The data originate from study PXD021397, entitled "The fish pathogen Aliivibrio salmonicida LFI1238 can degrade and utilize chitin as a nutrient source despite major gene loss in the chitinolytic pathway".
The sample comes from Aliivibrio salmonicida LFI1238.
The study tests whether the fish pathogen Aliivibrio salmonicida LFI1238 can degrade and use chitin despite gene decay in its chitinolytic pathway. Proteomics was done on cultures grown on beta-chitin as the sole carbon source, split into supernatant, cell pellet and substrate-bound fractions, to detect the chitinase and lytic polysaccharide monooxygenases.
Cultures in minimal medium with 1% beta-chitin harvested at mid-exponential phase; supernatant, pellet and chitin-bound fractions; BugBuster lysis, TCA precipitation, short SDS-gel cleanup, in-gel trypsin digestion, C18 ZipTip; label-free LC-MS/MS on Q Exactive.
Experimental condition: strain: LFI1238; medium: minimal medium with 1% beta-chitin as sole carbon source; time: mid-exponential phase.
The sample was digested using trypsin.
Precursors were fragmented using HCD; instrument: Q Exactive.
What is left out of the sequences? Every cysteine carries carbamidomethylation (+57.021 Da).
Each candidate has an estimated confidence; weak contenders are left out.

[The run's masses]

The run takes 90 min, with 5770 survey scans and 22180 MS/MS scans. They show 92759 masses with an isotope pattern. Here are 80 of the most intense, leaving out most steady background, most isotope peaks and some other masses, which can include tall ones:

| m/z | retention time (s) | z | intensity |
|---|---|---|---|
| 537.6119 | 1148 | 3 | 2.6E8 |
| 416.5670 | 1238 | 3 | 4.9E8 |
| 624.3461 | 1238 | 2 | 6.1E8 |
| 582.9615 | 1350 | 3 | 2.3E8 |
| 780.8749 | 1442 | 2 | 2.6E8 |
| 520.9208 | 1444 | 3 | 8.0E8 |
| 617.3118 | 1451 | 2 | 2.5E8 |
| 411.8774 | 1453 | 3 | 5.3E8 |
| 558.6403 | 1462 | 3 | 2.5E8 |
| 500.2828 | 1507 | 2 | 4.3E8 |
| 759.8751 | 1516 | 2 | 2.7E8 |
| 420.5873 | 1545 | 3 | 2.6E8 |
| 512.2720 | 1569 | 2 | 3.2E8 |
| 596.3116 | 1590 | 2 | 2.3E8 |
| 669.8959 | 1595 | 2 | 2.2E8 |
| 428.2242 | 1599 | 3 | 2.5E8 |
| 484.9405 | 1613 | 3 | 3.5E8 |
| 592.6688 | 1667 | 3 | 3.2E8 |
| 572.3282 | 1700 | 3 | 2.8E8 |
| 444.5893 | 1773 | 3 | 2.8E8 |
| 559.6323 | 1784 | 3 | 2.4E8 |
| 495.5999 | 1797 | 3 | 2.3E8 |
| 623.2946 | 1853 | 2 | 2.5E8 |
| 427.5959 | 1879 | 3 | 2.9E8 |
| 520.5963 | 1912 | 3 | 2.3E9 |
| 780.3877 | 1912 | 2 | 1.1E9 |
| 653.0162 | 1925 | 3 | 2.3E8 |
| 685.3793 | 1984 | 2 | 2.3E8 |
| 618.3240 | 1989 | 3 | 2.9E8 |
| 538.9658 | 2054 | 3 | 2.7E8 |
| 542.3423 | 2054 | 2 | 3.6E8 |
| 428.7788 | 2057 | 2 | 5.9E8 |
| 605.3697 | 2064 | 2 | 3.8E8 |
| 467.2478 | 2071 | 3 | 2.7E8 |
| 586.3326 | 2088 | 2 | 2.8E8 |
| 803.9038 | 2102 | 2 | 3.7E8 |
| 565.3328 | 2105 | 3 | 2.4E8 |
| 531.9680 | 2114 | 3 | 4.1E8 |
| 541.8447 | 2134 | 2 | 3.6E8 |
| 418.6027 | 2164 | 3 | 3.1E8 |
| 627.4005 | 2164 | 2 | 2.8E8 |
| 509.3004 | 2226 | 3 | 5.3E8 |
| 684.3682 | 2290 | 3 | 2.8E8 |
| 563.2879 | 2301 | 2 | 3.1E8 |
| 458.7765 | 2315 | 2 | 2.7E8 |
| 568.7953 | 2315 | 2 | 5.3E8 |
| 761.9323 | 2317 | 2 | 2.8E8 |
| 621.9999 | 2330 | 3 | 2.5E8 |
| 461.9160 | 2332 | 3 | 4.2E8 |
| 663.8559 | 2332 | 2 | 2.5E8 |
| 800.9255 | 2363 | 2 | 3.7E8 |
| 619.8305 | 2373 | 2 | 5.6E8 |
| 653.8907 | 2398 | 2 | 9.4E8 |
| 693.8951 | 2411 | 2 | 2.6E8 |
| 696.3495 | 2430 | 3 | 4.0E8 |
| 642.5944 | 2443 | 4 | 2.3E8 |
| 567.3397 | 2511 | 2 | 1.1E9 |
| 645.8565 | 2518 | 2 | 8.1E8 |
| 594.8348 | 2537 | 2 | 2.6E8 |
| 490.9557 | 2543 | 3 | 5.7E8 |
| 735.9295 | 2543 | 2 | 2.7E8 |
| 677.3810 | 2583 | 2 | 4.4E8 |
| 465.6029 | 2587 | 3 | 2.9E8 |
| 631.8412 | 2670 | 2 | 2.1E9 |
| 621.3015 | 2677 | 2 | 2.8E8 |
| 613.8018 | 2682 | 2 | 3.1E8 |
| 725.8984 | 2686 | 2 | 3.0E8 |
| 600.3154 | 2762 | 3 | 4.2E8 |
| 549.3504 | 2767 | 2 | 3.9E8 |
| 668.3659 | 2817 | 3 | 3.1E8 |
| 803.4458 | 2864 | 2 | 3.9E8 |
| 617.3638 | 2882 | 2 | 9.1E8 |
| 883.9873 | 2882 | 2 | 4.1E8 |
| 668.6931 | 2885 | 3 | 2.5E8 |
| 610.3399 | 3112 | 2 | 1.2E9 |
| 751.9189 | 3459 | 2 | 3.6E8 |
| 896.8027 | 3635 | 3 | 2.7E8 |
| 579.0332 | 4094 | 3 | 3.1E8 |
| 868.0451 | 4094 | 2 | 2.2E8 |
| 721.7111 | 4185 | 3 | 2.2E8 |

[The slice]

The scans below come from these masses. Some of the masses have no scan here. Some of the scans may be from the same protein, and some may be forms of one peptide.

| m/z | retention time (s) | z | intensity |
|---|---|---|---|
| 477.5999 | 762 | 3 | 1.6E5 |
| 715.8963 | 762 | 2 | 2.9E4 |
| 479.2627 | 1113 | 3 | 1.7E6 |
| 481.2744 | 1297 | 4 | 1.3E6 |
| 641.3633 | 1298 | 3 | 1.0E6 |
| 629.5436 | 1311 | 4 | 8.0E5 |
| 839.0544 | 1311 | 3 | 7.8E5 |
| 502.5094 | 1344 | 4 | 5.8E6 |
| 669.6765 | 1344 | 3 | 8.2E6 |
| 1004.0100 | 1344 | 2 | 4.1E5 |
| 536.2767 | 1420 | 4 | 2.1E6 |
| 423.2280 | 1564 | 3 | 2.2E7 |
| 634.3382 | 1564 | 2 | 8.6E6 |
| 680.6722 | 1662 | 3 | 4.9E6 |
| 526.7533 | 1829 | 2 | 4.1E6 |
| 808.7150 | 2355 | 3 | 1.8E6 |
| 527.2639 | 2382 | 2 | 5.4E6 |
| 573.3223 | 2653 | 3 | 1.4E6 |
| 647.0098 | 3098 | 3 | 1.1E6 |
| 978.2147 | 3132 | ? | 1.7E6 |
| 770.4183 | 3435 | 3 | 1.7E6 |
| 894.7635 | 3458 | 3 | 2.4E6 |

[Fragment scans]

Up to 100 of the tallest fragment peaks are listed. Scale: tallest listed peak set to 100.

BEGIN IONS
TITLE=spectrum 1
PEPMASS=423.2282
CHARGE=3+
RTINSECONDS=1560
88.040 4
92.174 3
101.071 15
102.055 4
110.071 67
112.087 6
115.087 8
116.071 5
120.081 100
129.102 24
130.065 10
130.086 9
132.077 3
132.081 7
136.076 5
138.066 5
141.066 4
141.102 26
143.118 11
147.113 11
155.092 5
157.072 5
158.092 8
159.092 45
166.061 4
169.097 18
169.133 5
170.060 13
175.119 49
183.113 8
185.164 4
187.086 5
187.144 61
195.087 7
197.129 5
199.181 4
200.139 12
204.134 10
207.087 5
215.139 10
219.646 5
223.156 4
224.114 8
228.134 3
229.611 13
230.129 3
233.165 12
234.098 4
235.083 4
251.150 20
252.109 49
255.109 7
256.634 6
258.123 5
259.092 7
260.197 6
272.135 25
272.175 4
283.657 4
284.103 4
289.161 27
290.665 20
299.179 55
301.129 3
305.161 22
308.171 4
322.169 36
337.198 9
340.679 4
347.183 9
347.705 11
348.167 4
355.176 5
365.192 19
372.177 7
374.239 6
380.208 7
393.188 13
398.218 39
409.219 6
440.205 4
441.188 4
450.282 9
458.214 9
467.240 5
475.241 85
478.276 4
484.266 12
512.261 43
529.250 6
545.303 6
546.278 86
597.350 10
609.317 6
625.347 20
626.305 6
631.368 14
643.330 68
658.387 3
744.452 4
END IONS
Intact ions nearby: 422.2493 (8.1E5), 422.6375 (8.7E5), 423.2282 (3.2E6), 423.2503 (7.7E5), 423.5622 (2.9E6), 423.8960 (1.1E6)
Match: FLHNIPAWNR (99%)
Labelled peaks: 110.07 (immonium H) | 112.09 (immonium R-NH3) | 120.08 (immonium F) | 141.10 (internal-PA-CO) | 158.09 (y1-NH3+) | 159.09 (immonium W) | 169.10 (internal-PA) | 175.12 (y1+) | 200.14 (internal-NI-CO) | 223.16 (internal-LH-CO) | 224.11 (internal-HN-CO) | 228.13 (internal-NI) | 229.61 (y3-NH3++) | 230.13 (internal-AW-CO) | 233.17 (a2+) | 251.15 (internal-LH) | 252.11 (internal-HN) | 256.63 (b4++) | 258.12 (internal-AW) | 272.14 (y2-NH3+) | 289.16 (y2+) | 301.13 (internal-WN) | 322.17 (y5++) | 355.18 (internal-PAW) | 365.19 (internal-LHN) | 380.21 (b3-H2O+) | 398.22 (b3+) | 458.21 (y3-NH3+) | 475.24 (y3+) | 478.28 (internal-LHNI) | 484.27 (a4+) | 512.26 (b4+) | 529.25 (y4-NH3+) | 546.28 (y4+) | 597.35 (a5+) | 625.35 (b5+) | 626.31 (y5-NH3+) | 643.33 (y5+)

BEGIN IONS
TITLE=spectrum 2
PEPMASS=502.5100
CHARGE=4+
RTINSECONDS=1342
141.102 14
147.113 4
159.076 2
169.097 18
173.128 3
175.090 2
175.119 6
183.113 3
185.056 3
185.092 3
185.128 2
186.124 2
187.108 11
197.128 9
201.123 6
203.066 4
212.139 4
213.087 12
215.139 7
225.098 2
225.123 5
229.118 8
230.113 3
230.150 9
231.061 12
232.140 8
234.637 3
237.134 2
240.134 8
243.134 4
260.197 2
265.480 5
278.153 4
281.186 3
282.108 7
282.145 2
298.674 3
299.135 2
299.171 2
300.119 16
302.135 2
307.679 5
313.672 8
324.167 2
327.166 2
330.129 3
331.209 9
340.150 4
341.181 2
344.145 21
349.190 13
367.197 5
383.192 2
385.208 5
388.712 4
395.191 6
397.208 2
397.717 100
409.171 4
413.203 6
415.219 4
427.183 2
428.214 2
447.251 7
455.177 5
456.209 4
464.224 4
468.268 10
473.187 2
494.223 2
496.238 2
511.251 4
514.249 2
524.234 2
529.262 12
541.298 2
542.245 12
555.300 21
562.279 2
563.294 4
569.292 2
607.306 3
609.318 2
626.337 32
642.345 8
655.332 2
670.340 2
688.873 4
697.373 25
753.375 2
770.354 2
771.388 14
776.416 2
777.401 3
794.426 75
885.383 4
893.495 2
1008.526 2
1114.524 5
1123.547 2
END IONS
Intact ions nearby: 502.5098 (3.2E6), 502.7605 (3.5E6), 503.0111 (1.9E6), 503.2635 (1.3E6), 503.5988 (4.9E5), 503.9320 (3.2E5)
Match: TKPDSIELDDVPAASHVGR (99%)
Labelled peaks: 141.10 (internal-PA-CO) | 159.08 (internal-AS) | 169.10 (internal-PA) | 173.13 (internal-SI-CO) | 175.12 (y1+) | 183.11 (internal-SI-H2O) | 185.06 (internal-DS-H2O) | 185.09 (internal-PD-CO) | 197.13 (internal-VP) | 201.12 (internal-SI) | 203.07 (internal-DS) | 212.14 (b2-H2O+) | 213.09 (internal-PD) | 215.14 (internal-IE-CO) | 225.10 (internal-SH) | 225.12 (internal-IE-H2O) | 229.12 (internal-LD) | 230.11 (internal-AAS) | 230.15 (b2+) | 231.06 (internal-DD) | 232.14 (y2+) | 234.64 (y4++) | 237.13 (internal-HV) | 240.13 (internal-PAA) | 243.13 (internal-IE) | 265.48 (y8+++) | 278.15 (y5++) | 282.11 (internal-PDS-H2O) | 300.12 (internal-PDS) | 313.67 (y6++) | 324.17 (internal-SHV) | 327.17 (internal-PAAS) | 330.13 (internal-DDV) | 331.21 (y3+) | 341.18 (internal-KPD) | 344.15 (internal-LDD) | 349.19 (y7++) | 383.19 (internal-DVPA) | 388.71 (y8-H2O++) | 397.72 (y8++) | 413.20 (internal-PDSI) | 427.18 (internal-DDVP) | 428.21 (internal-KPDS) | 447.25 (y9++) | 464.22 (internal-PAASH) | 468.27 (y4+) | 473.19 (internal-ELDD) | 511.25 (b5-H2O+) | 529.26 (b5+) | 542.25 (internal-PDSIE) | 555.30 (y5+) | 562.28 (y11++) | 563.29 (internal-PAASHV) | 607.31 (b11++) | 626.34 (y6+) | 642.35 (b6+) | 655.33 (internal-PDSIEL) | 697.37 (y7+) | 753.38 (b7-H2O+) | 771.39 (b7+) | 776.42 (y8-H2O+) | 777.40 (y8-NH3+) | 794.43 (y8+) | 893.50 (y9+) | 1008.53 (y10+) | 1114.52 (b10+) | 1123.55 (y11+)

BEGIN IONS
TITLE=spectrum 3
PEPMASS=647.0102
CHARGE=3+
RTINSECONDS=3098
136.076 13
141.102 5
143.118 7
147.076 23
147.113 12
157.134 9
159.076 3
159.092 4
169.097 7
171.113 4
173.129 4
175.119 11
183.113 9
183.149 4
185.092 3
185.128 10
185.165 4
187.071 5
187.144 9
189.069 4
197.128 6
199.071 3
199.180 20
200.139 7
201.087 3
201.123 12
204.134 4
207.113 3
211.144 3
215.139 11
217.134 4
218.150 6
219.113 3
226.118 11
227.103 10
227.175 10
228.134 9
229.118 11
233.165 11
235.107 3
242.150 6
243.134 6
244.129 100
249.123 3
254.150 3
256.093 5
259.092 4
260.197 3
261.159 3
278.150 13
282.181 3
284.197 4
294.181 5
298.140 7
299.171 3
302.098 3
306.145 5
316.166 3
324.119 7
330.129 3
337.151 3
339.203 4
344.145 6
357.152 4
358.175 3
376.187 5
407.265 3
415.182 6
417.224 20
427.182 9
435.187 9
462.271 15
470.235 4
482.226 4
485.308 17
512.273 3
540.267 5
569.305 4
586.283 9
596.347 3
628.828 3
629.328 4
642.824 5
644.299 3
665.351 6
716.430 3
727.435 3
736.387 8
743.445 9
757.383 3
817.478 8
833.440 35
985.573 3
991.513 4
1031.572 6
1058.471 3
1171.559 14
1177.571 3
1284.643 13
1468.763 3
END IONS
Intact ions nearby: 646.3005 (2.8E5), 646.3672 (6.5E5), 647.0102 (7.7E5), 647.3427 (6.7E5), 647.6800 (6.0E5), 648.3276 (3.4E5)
Match: LDDAIQRTEELIALNPQ (99%)
Labelled peaks: 147.08 (y1+) | 201.12 (a2+) | 226.12 (y2-H2O+) | 227.10 (y2-NH3+) | 229.12 (b2+) | 244.13 (y2+) | 299.17 (internal-ALN) | 302.10 (internal-DDA) | 344.15 (b3+) | 358.18 (y3+) | 415.18 (b4+) | 586.28 (b10++) | 642.82 (b11++) | 1171.56 (b10+) | 1284.64 (b11+) | 1468.76 (b13+)

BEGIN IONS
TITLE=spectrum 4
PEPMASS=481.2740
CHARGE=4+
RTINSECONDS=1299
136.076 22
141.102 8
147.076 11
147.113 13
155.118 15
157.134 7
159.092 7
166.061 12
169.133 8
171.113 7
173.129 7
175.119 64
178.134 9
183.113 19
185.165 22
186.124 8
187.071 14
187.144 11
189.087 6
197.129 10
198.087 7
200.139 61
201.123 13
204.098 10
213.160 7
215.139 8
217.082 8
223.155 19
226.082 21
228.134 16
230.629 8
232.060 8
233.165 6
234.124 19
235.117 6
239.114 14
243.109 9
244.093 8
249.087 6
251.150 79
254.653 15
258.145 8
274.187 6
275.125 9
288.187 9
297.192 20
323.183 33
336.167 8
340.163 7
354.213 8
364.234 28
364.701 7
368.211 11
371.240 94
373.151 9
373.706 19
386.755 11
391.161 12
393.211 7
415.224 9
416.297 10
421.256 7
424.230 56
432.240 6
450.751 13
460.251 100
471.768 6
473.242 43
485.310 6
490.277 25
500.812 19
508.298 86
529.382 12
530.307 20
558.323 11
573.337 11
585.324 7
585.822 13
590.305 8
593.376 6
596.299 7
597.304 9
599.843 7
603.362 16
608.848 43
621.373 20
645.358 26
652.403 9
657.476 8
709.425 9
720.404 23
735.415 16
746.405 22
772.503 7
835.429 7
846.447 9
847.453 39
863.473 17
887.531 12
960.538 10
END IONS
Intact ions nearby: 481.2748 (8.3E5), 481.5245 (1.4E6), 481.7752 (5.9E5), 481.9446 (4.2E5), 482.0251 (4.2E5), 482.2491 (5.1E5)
Match: LHIGSLNQVITTHHPVR (99%)
Labelled peaks: 169.13 (internal-PV-CO) | 171.11 (internal-IG) | 173.13 (internal-SL-CO) | 175.12 (y1+) | 183.11 (internal-SL-H2O) | 185.17 (internal-VI-CO) | 186.12 (y3++) | 187.14 (internal-IT-CO) | 197.13 (internal-PV) | 201.12 (internal-SL) | 213.16 (internal-VI) | 215.14 (internal-IT) | 223.16 (a2+) | 235.12 (internal-HP) | 239.11 (internal-TH) | 243.11 (internal-NQ) | 251.15 (b2+) | 254.65 (y4++) | 258.15 (internal-IGS) | 274.19 (y2+) | 275.13 (internal-HH) | 323.18 (y5++) | 340.16 (internal-TTH) | 354.21 (y3-NH3+) | 364.23 (b3+) | 364.70 (y6-H2O++) | 368.21 (b7++) | 371.24 (y3+) | 373.71 (y6++) | 415.22 (y7-H2O++) | 421.26 (b4+) | 424.23 (y7++) | 432.24 (b8++) | 471.77 (y8-H2O++) | 490.28 (b5-H2O+) | 530.31 (y9++) | 585.32 (y10-H2O++) | 585.82 (y10-NH3++) | 593.38 (a6+) | 603.36 (b6-H2O+) | 621.37 (b6+) | 645.36 (y5+) | 735.42 (b7+) | 746.41 (y6+) | 846.45 (b8-NH3+) | 847.45 (y7+) | 863.47 (b8+) | 960.54 (y8+)
Looks chimeric with: NITDIDDKIIKR/3 at m/z 481.94, with 228.13 (b2+) | 416.30 (y3+) | 529.38 (y4+) | 657.48 (y5+) | 772.50 (y6+) | 887.53 (y7+)

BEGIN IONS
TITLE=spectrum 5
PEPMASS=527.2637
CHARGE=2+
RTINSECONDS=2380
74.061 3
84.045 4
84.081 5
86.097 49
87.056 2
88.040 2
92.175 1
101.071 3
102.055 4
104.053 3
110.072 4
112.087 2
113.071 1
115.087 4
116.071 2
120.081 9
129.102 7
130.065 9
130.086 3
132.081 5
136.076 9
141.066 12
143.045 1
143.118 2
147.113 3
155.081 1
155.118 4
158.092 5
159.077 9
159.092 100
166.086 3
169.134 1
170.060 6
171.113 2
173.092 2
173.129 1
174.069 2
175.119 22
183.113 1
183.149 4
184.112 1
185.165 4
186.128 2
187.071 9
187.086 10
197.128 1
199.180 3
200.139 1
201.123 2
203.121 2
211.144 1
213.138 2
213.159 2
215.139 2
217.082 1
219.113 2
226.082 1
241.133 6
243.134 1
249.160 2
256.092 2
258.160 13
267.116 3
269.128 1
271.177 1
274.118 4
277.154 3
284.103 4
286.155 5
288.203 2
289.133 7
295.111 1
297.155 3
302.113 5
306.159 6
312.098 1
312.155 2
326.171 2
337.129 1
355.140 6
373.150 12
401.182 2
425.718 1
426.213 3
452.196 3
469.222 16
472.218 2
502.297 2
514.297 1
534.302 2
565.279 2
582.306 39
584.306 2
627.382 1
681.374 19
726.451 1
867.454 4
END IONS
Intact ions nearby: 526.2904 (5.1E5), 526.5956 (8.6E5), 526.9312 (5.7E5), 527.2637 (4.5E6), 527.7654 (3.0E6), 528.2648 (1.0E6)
Match: ADWVLYMR (99%)
Labelled peaks: 86.10 (immonium L/I) | 88.04 (immonium D) | 104.05 (immonium M) | 112.09 (immonium R-NH3) | 136.08 (immonium Y) | 158.09 (y1-NH3+) | 159.08 (a2+) | 159.09 (immonium W) | 175.12 (y1+) | 185.17 (internal-VL-CO) | 187.07 (b2+) | 213.16 (internal-VL) | 249.16 (internal-LY-CO) | 258.16 (internal-WV-CO) | 267.12 (internal-YM-CO) | 274.12 (internal-DW-CO) | 277.15 (internal-LY) | 286.16 (internal-WV) | 289.13 (y2-NH3+) | 295.11 (internal-YM) | 302.11 (internal-DW) | 306.16 (y2+) | 355.14 (b3-H2O+) | 373.15 (b3+) | 401.18 (internal-DWV) | 425.72 (y6-NH3++) | 452.20 (y3-NH3+) | 469.22 (y3+) | 472.22 (b4+) | 565.28 (y4-NH3+) | 582.31 (y4+) | 681.37 (y5+) | 867.45 (y6+)

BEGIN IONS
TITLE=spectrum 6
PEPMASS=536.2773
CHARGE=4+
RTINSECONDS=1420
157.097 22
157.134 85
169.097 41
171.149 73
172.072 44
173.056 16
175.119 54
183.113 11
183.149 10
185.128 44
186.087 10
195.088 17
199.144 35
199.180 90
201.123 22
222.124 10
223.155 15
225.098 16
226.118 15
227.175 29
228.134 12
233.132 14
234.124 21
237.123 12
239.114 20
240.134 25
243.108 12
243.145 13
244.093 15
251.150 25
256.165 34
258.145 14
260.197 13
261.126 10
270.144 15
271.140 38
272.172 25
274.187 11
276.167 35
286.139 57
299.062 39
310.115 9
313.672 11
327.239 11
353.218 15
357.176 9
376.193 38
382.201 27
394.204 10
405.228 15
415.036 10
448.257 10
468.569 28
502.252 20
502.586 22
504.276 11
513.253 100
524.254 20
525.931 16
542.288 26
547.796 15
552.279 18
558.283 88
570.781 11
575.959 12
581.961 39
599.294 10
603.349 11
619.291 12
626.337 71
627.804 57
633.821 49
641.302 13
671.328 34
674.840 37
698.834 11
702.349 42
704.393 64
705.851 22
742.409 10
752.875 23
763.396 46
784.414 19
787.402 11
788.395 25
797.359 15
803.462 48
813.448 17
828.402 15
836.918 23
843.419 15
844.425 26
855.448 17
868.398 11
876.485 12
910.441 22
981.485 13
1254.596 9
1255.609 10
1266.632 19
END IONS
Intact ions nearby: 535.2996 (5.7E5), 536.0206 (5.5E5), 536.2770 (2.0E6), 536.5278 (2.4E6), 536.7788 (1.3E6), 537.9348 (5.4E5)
Match: GDIIAPATHGDAFIHLHSNR (99%)
Labelled peaks: 173.06 (b2+) | 175.12 (y1+) | 240.13 (internal-APA) | 244.09 (internal-GDA) | 258.15 (a3+) | 270.14 (internal-PAT) | 286.14 (b3+) | 310.12 (internal-HGD) | 313.67 (y5++) | 353.22 (internal-IAPA) | 376.19 (y3+) | 382.20 (y6++) | 468.57 (y12+++) | 502.25 (y13+++) | 502.59 (y13+++ 13C) | 513.25 (y4+) | 525.93 (y14+++) | 547.80 (y9++) | 558.28 (y15+++) | 581.96 (y16+++) | 626.34 (y5+) | 702.35 (y12++) | 752.88 (y13++) | 763.40 (y6+) | 788.40 (y14++) | 828.40 (y15-NH3++) | 836.92 (y15++) | 876.49 (y7+)
Looks chimeric with: VVGVGGGGGNAIEHMVR/3 at m/z 536.95, with 199.14 (b2+) | 256.17 (b3+) | 274.19 (y2+) | 405.23 (y3+) | 542.29 (y4+) | 671.33 (y5+) | 784.41 (y6+) | 855.45 (y7+) | 1254.60 (y13+)

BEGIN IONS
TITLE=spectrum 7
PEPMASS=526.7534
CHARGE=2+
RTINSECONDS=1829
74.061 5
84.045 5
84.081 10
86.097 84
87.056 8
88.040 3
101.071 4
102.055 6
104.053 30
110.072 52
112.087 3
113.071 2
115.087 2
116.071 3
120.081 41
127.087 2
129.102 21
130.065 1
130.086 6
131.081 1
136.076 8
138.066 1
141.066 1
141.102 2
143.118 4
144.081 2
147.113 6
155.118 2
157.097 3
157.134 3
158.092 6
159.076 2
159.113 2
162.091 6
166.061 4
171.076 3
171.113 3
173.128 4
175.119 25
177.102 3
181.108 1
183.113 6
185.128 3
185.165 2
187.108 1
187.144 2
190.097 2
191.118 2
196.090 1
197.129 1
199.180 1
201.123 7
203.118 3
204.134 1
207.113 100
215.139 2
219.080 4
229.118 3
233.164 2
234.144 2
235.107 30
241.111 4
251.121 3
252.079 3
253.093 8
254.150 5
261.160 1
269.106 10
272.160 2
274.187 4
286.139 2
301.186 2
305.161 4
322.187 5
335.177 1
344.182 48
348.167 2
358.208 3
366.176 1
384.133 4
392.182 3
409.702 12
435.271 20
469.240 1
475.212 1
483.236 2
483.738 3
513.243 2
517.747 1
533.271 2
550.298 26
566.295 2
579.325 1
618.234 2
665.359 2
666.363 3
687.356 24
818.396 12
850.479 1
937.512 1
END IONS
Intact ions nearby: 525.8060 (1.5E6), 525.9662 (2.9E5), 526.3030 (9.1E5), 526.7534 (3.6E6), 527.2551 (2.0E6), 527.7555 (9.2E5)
Match: SFMHDLFR (99%)
Labelled peaks: 86.10 (immonium L/I) | 88.04 (immonium D) | 104.05 (immonium M) | 110.07 (immonium H) | 112.09 (immonium R-NH3) | 120.08 (immonium F) | 158.09 (y1-NH3+) | 175.12 (y1+) | 201.12 (internal-DL-CO) | 207.11 (a2+) | 229.12 (internal-DL) | 233.16 (internal-LF-CO) | 235.11 (b2+) | 241.11 (internal-MH-CO) | 253.09 (internal-HD) | 261.16 (internal-LF) | 269.11 (internal-MH) | 305.16 (y2-NH3+) | 322.19 (y2+) | 335.18 (y5-H2O++) | 344.18 (y5++) | 366.18 (internal-HDL) | 384.13 (internal-MHD) | 409.70 (y6++) | 435.27 (y3+) | 483.24 (y7++) | 513.24 (internal-HDLF) | 517.75 (parent-H2O++) | 533.27 (y4-NH3+) | 550.30 (y4+) | 618.23 (b5+) | 687.36 (y5+) | 818.40 (y6+)

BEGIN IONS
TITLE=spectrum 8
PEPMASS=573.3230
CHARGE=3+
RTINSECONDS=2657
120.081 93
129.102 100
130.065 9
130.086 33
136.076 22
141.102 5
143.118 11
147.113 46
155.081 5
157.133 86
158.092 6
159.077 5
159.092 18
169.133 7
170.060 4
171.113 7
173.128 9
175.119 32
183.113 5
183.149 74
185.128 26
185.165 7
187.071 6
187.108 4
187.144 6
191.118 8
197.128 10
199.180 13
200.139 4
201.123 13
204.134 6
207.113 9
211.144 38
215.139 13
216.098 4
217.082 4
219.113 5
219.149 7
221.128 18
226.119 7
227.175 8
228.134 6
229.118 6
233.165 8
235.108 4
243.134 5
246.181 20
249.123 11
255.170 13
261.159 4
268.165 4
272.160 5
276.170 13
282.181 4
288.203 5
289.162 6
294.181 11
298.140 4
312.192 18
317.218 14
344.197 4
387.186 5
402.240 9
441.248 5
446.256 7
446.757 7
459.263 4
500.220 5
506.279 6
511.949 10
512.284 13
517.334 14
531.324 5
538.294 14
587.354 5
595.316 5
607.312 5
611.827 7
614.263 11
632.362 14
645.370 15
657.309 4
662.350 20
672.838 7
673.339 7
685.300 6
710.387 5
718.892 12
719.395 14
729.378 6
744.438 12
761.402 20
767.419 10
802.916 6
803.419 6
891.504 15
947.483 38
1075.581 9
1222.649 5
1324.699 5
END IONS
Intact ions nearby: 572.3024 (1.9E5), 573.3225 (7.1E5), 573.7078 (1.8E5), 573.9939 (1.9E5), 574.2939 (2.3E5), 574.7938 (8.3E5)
Match: ALPLTFKWEDSLAVK (99%)
Labelled peaks: 120.08 (immonium F) | 129.10 (y1-H2O+) | 130.09 (y1-NH3+) | 147.11 (y1+) | 157.13 (a2+) | 159.09 (immonium W) | 185.13 (b2+) | 246.18 (y2+) | 272.16 (internal-SLA) | 282.18 (b3+) | 294.18 (internal-PLT-H2O) | 312.19 (internal-PLT) | 317.22 (y3+) | 387.19 (internal-DSLA) | 459.26 (internal-PLTF) | 511.95 (y13+++) | 512.28 (y13+++ 13C) | 517.33 (y5+) | 538.29 (y9++) | 587.35 (internal-PLTFK) | 611.83 (y10++) | 632.36 (y6+) | 662.35 (y11++) | 718.89 (y12++) | 719.40 (y12++ 13C) | 761.40 (y7+) | 767.42 (y13++) | 947.48 (y8+) | 1075.58 (y9+) | 1222.65 (y10+)

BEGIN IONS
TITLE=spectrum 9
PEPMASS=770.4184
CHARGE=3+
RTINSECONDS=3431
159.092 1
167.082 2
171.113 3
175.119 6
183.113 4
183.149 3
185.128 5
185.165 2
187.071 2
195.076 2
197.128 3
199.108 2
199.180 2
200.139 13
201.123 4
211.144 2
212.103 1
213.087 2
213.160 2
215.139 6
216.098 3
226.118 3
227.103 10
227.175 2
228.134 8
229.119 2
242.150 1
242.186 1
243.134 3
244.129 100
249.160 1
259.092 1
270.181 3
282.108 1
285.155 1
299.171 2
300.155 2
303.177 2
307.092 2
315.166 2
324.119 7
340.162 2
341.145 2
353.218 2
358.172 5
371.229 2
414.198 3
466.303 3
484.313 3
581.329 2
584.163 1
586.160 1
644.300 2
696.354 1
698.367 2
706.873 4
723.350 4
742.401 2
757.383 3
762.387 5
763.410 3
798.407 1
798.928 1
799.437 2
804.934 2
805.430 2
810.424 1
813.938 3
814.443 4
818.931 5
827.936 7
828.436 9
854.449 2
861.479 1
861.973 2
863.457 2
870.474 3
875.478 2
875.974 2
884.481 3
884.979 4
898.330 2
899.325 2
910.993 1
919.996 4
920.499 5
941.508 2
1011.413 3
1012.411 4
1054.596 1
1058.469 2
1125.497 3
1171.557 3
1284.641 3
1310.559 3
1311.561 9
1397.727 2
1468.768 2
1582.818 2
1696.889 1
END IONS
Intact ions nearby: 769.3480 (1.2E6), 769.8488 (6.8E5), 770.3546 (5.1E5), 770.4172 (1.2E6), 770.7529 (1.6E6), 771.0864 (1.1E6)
Against scan 3, this peptide measures about 370.22 Da heavier. The peaks in common include scan 3's y2+ and y3+. Shifted by that mass, divided by the ion's charge: that scan's b11++ to 827.94 (b14++ here).
Match: ELKLDDAIQRTEELIALNPQ (90%)
Labelled peaks: 185.13 (internal-AI) | 187.07 (internal-DA) | 199.18 (internal-LI-CO) | 200.14 (internal-LN-CO) | 201.12 (internal-LD-CO) | 212.10 (internal-NP) | 215.14 (a2+) | 226.12 (y2-H2O+) | 227.10 (y2-NH3+) | 227.18 (internal-LI) | 228.13 (internal-LN) | 229.12 (internal-LD) | 242.15 (internal-IQ) | 242.19 (internal-LK) | 243.13 (b2+) | 244.13 (y2+) | 259.09 (internal-EE) | 299.17 (internal-ALN) | 300.16 (internal-DAI) | 340.16 (y3-H2O+) | 341.15 (y3-NH3+) | 353.22 (b3-H2O+) | 358.17 (y3+) | 371.23 (b3+) | 466.30 (b4-H2O+) | 484.31 (b4+) | 581.33 (b5-H2O+) | 696.35 (b6-H2O+) | 706.87 (b12++) | 762.39 (b13-H2O++) | 818.93 (b14-H2O++) | 827.94 (b14++) | 828.44 (b14++ 13C) | 875.48 (b15-H2O++) | 875.97 (b15-H2O++ 13C) | 884.48 (b15++) | 884.98 (b15++ 13C) | 910.99 (b16-H2O++) | 920.00 (b16++) | 920.50 (b16++ 13C)

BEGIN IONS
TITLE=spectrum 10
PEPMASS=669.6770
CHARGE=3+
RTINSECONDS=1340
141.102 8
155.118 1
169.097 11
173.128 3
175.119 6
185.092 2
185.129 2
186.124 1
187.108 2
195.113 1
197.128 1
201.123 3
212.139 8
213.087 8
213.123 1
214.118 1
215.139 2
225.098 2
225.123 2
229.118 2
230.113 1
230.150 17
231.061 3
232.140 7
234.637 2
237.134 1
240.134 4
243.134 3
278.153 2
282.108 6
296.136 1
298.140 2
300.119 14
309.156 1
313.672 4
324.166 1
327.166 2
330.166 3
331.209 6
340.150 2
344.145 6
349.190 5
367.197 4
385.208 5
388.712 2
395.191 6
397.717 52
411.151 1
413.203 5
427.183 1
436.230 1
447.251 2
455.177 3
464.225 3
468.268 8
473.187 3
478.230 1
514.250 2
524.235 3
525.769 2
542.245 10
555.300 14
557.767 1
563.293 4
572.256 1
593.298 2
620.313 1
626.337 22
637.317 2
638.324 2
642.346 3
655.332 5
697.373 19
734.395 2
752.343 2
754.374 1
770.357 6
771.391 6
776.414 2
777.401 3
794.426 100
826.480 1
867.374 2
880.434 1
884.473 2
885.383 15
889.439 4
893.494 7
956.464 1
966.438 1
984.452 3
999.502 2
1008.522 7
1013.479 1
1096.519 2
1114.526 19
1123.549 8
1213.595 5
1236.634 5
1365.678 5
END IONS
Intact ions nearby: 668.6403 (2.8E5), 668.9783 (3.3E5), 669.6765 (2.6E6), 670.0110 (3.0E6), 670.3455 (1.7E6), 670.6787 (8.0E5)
Same neutral mass as scan 2, at another charge and at about the same time. Recurring here: that scan's y7+, y7++, y8+, y8++, y9+, y9++, y10+ and y11+.
Match: TKPDSIELDDVPAASHVGR (99%)
Labelled peaks: 141.10 (internal-PA-CO) | 169.10 (internal-PA) | 173.13 (internal-SI-CO) | 175.12 (y1+) | 185.09 (internal-PD-CO) | 197.13 (internal-VP) | 201.12 (internal-SI) | 212.14 (b2-H2O+) | 213.09 (internal-PD) | 213.12 (b2-NH3+) | 215.14 (internal-IE-CO) | 225.10 (internal-SH) | 225.12 (internal-IE-H2O) | 229.12 (internal-LD) | 230.11 (internal-AAS) | 230.15 (b2+) | 231.06 (internal-DD) | 232.14 (y2+) | 234.64 (y4++) | 237.13 (internal-HV) | 240.13 (internal-PAA) | 243.13 (internal-IE) | 278.15 (y5++) | 282.11 (internal-PDS-H2O) | 296.14 (internal-ASH) | 300.12 (internal-PDS) | 313.67 (y6++) | 324.17 (internal-SHV) | 327.17 (internal-PAAS) | 330.17 (internal-SIE) | 331.21 (y3+) | 344.15 (internal-LDD) | 349.19 (y7++) | 388.71 (y8-H2O++) | 397.72 (y8++) | 413.20 (internal-PDSI) | 427.18 (internal-DDVP) | 447.25 (y9++) | 464.23 (internal-PAASH) | 468.27 (y4+) | 473.19 (internal-ELDD) | 542.25 (internal-PDSIE) | 555.30 (y5+) | 557.77 (b10++) | 563.29 (internal-PAASHV) | 593.30 (y17+++) | 626.34 (y6+) | 642.35 (b6+) | 655.33 (internal-PDSIEL) | 697.37 (y7+) | 771.39 (b7+) | 776.41 (y8-H2O+) | 777.40 (y8-NH3+) | 794.43 (y8+) | 880.43 (y17-H2O++) | 884.47 (b8+) | 889.44 (y17++) | 893.49 (y9+) | 999.50 (b9+) | 1008.52 (y10+) | 1096.52 (b10-H2O+) | 1114.53 (b10+) | 1123.55 (y11+) | 1213.60 (b11+) | 1236.63 (y12+) | 1365.68 (y13+)

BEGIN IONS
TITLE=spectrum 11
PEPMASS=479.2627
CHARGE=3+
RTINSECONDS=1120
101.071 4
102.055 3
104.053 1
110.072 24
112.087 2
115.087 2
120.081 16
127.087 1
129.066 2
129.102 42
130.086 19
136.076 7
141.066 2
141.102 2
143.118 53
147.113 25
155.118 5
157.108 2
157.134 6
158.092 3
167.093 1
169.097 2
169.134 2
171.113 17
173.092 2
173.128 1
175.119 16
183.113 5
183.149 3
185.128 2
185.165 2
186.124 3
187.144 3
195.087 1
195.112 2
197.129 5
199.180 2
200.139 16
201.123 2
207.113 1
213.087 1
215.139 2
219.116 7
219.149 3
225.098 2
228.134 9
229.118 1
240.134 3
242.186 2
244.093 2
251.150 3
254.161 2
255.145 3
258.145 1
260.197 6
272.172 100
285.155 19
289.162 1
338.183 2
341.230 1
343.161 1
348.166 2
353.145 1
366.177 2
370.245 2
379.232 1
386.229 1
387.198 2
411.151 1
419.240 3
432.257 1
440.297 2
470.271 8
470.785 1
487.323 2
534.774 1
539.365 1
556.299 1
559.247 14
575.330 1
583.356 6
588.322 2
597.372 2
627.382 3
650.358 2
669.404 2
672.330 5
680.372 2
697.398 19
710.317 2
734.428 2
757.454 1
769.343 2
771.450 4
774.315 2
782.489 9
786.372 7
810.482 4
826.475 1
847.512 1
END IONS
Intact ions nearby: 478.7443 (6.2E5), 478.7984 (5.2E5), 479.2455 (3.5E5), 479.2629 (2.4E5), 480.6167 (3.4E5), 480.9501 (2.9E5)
Match: M(ox)VNEVLHSHLLK (90%)
Labelled peaks: 102.06 (immonium E) | 104.05 (immonium M) | 110.07 (immonium H) | 129.10 (y1-H2O+) | 130.09 (y1-NH3+) | 147.11 (y1+) | 183.11 (b2-CH4SO+) | 187.14 (y3++) | 219.12 (a2+) | 242.19 (y2-H2O+) | 260.20 (y2+) | 597.37 (y5+) | 734.43 (y6+) | 847.51 (y7+)
Looks chimeric with: GINLGDDPR/2 at m/z 478.74, with 171.11 (b2+) | 175.12 (y1+) | 272.17 (y2+) | 285.16 (b3+) | 387.20 (y3+) | 559.25 (y5+) | 672.33 (y6+) | 786.37 (y7+)

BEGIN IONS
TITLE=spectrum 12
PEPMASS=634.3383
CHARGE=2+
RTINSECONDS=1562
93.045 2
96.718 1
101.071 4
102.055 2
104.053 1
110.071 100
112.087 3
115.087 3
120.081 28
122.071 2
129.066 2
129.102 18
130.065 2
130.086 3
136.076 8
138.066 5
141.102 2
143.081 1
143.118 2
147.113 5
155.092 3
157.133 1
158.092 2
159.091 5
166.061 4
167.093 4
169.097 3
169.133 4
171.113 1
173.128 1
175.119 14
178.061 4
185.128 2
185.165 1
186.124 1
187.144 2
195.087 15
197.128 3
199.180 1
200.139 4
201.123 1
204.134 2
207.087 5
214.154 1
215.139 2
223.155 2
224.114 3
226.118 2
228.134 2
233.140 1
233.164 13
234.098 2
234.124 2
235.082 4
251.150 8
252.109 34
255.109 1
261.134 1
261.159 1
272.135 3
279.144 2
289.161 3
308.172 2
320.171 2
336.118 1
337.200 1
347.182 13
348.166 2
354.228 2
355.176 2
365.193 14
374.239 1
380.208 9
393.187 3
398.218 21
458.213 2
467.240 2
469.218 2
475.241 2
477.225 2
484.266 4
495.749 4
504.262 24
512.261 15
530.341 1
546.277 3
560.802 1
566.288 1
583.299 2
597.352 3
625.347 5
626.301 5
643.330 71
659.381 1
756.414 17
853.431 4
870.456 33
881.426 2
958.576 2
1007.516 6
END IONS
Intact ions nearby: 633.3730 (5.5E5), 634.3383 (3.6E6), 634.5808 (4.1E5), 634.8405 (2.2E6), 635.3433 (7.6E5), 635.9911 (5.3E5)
Same neutral mass as scan 1, in a different charge state and at about the same time. The peaks in common include scan 1's b3+, b4+, b5+, y1+, y2+, y3+, y4+ and y5+.
Match: FLHNIPAWNR (99%)
Labelled peaks: 110.07 (immonium H) | 112.09 (immonium R-NH3) | 120.08 (immonium F) | 141.10 (internal-PA-CO) | 158.09 (y1-NH3+) | 159.09 (immonium W) | 169.10 (internal-PA) | 175.12 (y1+) | 200.14 (internal-NI-CO) | 223.16 (internal-LH-CO) | 224.11 (internal-HN-CO) | 228.13 (internal-NI) | 233.16 (a2+) | 251.15 (internal-LH) | 252.11 (internal-HN) | 261.16 (b2+) | 272.14 (y2-NH3+) | 289.16 (y2+) | 355.18 (internal-PAW) | 365.19 (internal-LHN) | 380.21 (b3-H2O+) | 398.22 (b3+) | 458.21 (y3-NH3+) | 469.22 (internal-PAWN) | 475.24 (y3+) | 484.27 (a4+) | 495.75 (y8-NH3++) | 504.26 (y8++) | 512.26 (b4+) | 546.28 (y4+) | 560.80 (y9++) | 597.35 (a5+) | 625.35 (b5+) | 626.30 (y5-NH3+) | 643.33 (y5+) | 756.41 (y6+) | 853.43 (y7-NH3+) | 870.46 (y7+) | 1007.52 (y8+)

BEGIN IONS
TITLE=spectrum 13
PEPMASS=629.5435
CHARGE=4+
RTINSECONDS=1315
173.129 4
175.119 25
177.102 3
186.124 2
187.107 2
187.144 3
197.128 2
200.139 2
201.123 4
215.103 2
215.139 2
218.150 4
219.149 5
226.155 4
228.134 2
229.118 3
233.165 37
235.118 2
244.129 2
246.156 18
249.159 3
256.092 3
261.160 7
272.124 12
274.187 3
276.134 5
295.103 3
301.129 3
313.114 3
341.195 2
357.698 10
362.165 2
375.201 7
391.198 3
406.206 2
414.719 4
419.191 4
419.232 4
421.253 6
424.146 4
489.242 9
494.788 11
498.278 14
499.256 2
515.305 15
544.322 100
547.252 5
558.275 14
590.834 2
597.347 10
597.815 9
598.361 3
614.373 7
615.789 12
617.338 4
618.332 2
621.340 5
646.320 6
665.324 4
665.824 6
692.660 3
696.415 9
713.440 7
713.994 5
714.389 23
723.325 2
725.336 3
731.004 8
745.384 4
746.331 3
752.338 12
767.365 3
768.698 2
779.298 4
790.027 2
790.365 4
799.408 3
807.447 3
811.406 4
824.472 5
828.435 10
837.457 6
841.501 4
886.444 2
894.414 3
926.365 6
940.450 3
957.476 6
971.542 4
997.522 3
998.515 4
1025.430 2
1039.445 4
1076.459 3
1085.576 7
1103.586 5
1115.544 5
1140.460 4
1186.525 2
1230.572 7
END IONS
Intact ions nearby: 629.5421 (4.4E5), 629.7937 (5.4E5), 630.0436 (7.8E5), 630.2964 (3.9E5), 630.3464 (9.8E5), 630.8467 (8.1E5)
Match: FLDSRDM(ox)TGFVDGTENPKNEAR (99%)
Labelled peaks: 175.12 (y1+) | 233.17 (a2+) | 246.16 (y2+) | 261.16 (b2+) | 357.70 (y6++) | 375.20 (y3+) | 406.21 (y7-NH3++) | 414.72 (y7++) | 489.24 (y4+) | 558.28 (y10++) | 615.79 (y11++) | 617.34 (y5+) | 665.32 (y12++) | 665.82 (y12++ 13C) | 713.99 (y19+++) | 714.39 (y6+) | 752.34 (y20+++) | 767.37 (y14++) | 790.03 (y21+++) | 790.37 (y21+++ 13C) | 811.41 (y7-NH3+) | 828.44 (y7+) | 940.45 (y8-NH3+) | 957.48 (y8+) | 1039.45 (b9+) | 1115.54 (y10+) | 1186.53 (b10+) | 1230.57 (y11+)
Looks chimeric with: GDVFQVVPSRR/2 at m/z 630.35, with 272.12 (b3+) | 419.19 (b4+) | 515.31 (y4+) | 547.25 (b5+) | 614.37 (y5+) | 646.32 (b6+) | 713.44 (y6+) | 745.38 (b7+) | 841.50 (y7+) | 1085.58 (b10+)

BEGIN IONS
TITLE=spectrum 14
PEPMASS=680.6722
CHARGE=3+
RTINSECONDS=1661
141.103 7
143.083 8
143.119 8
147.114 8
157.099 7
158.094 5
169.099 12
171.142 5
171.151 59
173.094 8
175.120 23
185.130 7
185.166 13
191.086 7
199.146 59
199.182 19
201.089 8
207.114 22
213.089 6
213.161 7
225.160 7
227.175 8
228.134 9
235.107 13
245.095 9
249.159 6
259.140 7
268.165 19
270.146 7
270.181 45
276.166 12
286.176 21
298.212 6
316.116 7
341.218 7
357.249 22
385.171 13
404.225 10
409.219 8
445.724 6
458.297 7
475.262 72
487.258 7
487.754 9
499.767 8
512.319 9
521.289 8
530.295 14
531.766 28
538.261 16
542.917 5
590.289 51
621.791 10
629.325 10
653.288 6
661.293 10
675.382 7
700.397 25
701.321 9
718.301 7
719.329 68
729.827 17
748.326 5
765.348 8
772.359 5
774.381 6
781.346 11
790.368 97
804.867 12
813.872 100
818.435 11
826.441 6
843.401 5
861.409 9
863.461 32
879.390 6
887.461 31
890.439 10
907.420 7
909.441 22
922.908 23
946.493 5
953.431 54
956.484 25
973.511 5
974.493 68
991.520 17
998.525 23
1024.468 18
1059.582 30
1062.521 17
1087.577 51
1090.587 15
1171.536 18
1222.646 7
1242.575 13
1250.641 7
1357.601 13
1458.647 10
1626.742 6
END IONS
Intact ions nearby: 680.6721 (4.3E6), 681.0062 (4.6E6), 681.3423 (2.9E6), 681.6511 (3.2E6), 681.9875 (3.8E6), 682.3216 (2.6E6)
Match: LLERYPDSLYAEDAQTR (99%)
Labelled peaks: 158.09 (y1-NH3+) | 175.12 (y1+) | 199.18 (a2+) | 227.18 (b2+) | 259.14 (y2-NH3+) | 276.17 (y2+) | 316.12 (internal-AED) | 404.23 (y3+) | 475.26 (y4+) | 487.75 (b8++) | 512.32 (b4+) | 590.29 (y5+) | 675.38 (b5+) | 701.32 (y6-H2O+) | 719.33 (y6+) | 772.36 (y7-H2O+) | 790.37 (y7+) | 887.46 (b7+) | 907.42 (y15++) | 946.49 (a8+) | 953.43 (y8+) | 956.48 (b8-H2O+) | 974.49 (b8+) | 1059.58 (a9+) | 1087.58 (b9+) | 1222.65 (a10+) | 1250.64 (b10+)
Looks chimeric with: GVIVQYGGQTPLK/2 at m/z 680.39, with 147.11 (y1+) | 157.10 (b2+) | 270.18 (b3+) | 357.25 (y3+) | 458.30 (y4+) | 700.40 (y7+) | 863.46 (y8+) | 991.52 (y9+) | 1090.59 (y10+)

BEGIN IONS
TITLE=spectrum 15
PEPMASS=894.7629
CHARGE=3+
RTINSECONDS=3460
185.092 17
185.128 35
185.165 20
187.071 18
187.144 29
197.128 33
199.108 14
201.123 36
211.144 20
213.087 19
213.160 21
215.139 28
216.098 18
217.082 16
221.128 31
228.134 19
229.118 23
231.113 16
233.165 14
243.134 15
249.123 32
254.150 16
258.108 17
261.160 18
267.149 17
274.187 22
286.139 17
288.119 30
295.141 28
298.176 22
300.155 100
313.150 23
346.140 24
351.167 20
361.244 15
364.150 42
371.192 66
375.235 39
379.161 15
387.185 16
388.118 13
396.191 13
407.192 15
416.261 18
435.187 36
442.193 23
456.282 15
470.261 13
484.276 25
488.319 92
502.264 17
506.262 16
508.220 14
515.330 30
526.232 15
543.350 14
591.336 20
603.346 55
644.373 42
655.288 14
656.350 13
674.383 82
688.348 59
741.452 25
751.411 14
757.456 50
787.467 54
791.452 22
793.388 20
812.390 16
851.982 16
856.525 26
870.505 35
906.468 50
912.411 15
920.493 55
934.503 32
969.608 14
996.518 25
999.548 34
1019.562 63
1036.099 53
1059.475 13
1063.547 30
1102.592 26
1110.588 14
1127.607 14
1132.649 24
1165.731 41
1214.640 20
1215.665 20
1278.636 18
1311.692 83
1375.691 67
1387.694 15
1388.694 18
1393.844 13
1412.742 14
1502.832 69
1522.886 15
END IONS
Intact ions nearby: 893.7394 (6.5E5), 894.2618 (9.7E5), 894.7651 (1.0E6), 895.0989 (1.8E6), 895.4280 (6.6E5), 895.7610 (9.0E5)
Match: FTDAVTGGYFFTPSQEM(ox)LADLTVR (99%)
Labelled peaks: 216.10 (internal-TGG) | 221.13 (a2+) | 231.11 (b2-H2O+) | 249.12 (b2+) | 274.19 (y2+) | 286.14 (internal-DAV) | 288.12 (internal-TDA) | 295.14 (internal-PSQ-H2O) | 300.16 (internal-LAD) | 313.15 (internal-PSQ) | 346.14 (b3-H2O+) | 364.15 (b3+) | 375.24 (y3+) | 379.16 (internal-TGGY) | 387.19 (internal-TDAV) | 396.19 (internal-FFT) | 407.19 (a4+) | 435.19 (b4+) | 442.19 (internal-PSQE) | 488.32 (y4+) | 603.35 (y5+) | 656.35 (y12-CH4SO++) | 674.38 (y6+) | 688.35 (y12++) | 787.47 (y7+) | 870.51 (y8-CH4SO+) | 912.41 (b9+) | 934.50 (y8+) | 999.55 (y9-CH4SO+) | 1059.48 (b10+) | 1063.55 (y9+) | 1127.61 (y10-CH4SO+) | 1214.64 (y11-CH4SO+) | 1278.64 (y11+) | 1311.69 (y12-CH4SO+) | 1375.69 (y12+) | 1412.74 (y13-CH4SO+)

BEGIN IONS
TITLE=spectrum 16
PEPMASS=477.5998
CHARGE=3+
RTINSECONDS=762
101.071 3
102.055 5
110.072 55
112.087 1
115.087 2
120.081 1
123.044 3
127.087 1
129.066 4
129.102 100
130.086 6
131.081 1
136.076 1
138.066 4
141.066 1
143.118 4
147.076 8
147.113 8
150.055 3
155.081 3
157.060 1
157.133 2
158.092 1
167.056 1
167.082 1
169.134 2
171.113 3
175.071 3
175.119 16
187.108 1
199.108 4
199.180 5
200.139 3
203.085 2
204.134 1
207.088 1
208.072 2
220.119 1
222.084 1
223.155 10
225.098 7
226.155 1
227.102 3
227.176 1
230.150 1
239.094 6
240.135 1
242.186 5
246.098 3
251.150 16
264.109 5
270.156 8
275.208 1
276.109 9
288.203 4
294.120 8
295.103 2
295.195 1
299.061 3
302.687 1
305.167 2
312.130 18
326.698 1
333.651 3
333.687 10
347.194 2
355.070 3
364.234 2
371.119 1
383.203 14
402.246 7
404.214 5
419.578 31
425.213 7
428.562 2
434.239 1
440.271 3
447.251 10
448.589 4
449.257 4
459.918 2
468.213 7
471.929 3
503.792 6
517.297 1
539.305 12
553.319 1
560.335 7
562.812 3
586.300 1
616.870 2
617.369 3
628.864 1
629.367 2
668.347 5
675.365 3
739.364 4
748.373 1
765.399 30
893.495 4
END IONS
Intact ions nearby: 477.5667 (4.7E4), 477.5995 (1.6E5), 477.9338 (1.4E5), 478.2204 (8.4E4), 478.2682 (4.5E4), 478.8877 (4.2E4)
Match: SSHLIKPEHNLR (99%)
Labelled peaks: 102.06 (immonium E) | 110.07 (immonium H) | 112.09 (immonium R-NH3) | 147.08 (a2+) | 157.06 (b2-H2O+) | 158.09 (y1-NH3+) | 175.07 (b2+) | 175.12 (y1+) | 270.16 (y4++) | 288.20 (y2+) | 294.12 (b3-H2O+) | 312.13 (b3+) | 364.23 (internal-HLI) | 383.20 (y6++) | 402.25 (y3+) | 419.58 (y10+++) | 425.21 (b4+) | 447.25 (y7++) | 448.59 (y11+++) | 471.93 (parent-NH3+++) | 503.79 (y8++) | 539.31 (y4+) | 560.34 (y9++) | 628.86 (y10++) | 629.37 (y10++ 13C) | 668.35 (y5+) | 748.37 (y6-NH3+) | 765.40 (y6+) | 893.50 (y7+)

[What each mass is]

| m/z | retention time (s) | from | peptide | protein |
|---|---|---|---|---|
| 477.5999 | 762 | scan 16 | SSHLIKPEHNLR | queF |
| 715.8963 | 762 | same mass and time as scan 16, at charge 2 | SSHLIKPEHNLR | queF |
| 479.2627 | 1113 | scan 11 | M(ox)VNEVLHSHLLK | queF |
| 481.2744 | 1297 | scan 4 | LHIGSLNQVITTHHPVR | luxB |
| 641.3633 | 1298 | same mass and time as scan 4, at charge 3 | LHIGSLNQVITTHHPVR | luxB |
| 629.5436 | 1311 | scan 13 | FLDSRDM(ox)TGFVDGTENPKNEAR | Dyp-type peroxidase (B6EJR3) |
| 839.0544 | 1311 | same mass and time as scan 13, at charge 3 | FLDSRDM(ox)TGFVDGTENPKNEAR | Dyp-type peroxidase (B6EJR3) |
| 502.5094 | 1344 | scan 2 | TKPDSIELDDVPAASHVGR | Dyp-type peroxidase (B6EJR3) |
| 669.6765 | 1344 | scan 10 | TKPDSIELDDVPAASHVGR | Dyp-type peroxidase (B6EJR3) |
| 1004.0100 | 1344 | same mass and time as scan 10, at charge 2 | TKPDSIELDDVPAASHVGR | Dyp-type peroxidase (B6EJR3) |
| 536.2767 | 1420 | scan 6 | GDIIAPATHGDAFIHLHSNR | Dyp-type peroxidase (B6EJR3) |
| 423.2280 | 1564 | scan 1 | FLHNIPAWNR | Dyp-type peroxidase (B6EJR3) |
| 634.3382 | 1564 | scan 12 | FLHNIPAWNR | Dyp-type peroxidase (B6EJR3) |
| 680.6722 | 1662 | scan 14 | LLERYPDSLYAEDAQTR | bamD |
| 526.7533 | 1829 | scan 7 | SFMHDLFR | bamD |
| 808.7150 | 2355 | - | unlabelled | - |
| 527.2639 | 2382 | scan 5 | ADWVLYMR | bamD |
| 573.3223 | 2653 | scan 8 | ALPLTFKWEDSLAVK | luxB |
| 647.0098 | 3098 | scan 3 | LDDAIQRTEELIALNPQ | bamD |
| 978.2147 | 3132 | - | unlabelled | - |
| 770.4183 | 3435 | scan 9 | ELKLDDAIQRTEELIALNPQ | bamD |
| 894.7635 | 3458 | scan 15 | FTDAVTGGYFFTPSQEM(ox)LADLTVR | Dyp-type peroxidase (B6EJR3) |

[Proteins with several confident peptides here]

- Scans 1, 2, 6, 10, 12, 13 and 15: 5 peptides of Dyp-type peroxidase (VSAL_I2360, B6EJR3). These scans cover residues 85-104, 134-155, 177-186, 199-217 and 278-301 of its 301 residues.
- Scans 3, 5, 7, 9 and 14: 5 peptides of Outer membrane protein assembly factor BamD (bamD, B6EGD3). These scans cover residues 117-124, 134-141, 162-178 and 236-255 of its 255 residues.
- Scans 4 and 8: 2 peptides of Alkanal monooxygenase (luxB, B6ESM4). These scans cover residues 71-87 and 189-203 of its 326 residues.
- Scans 11 and 16: 2 peptides of NADPH-dependent 7-cyano-7-deazaguanine reductase (queF, B6EGG7). These scans cover residues 174-185 and 266-277 of its 281 residues.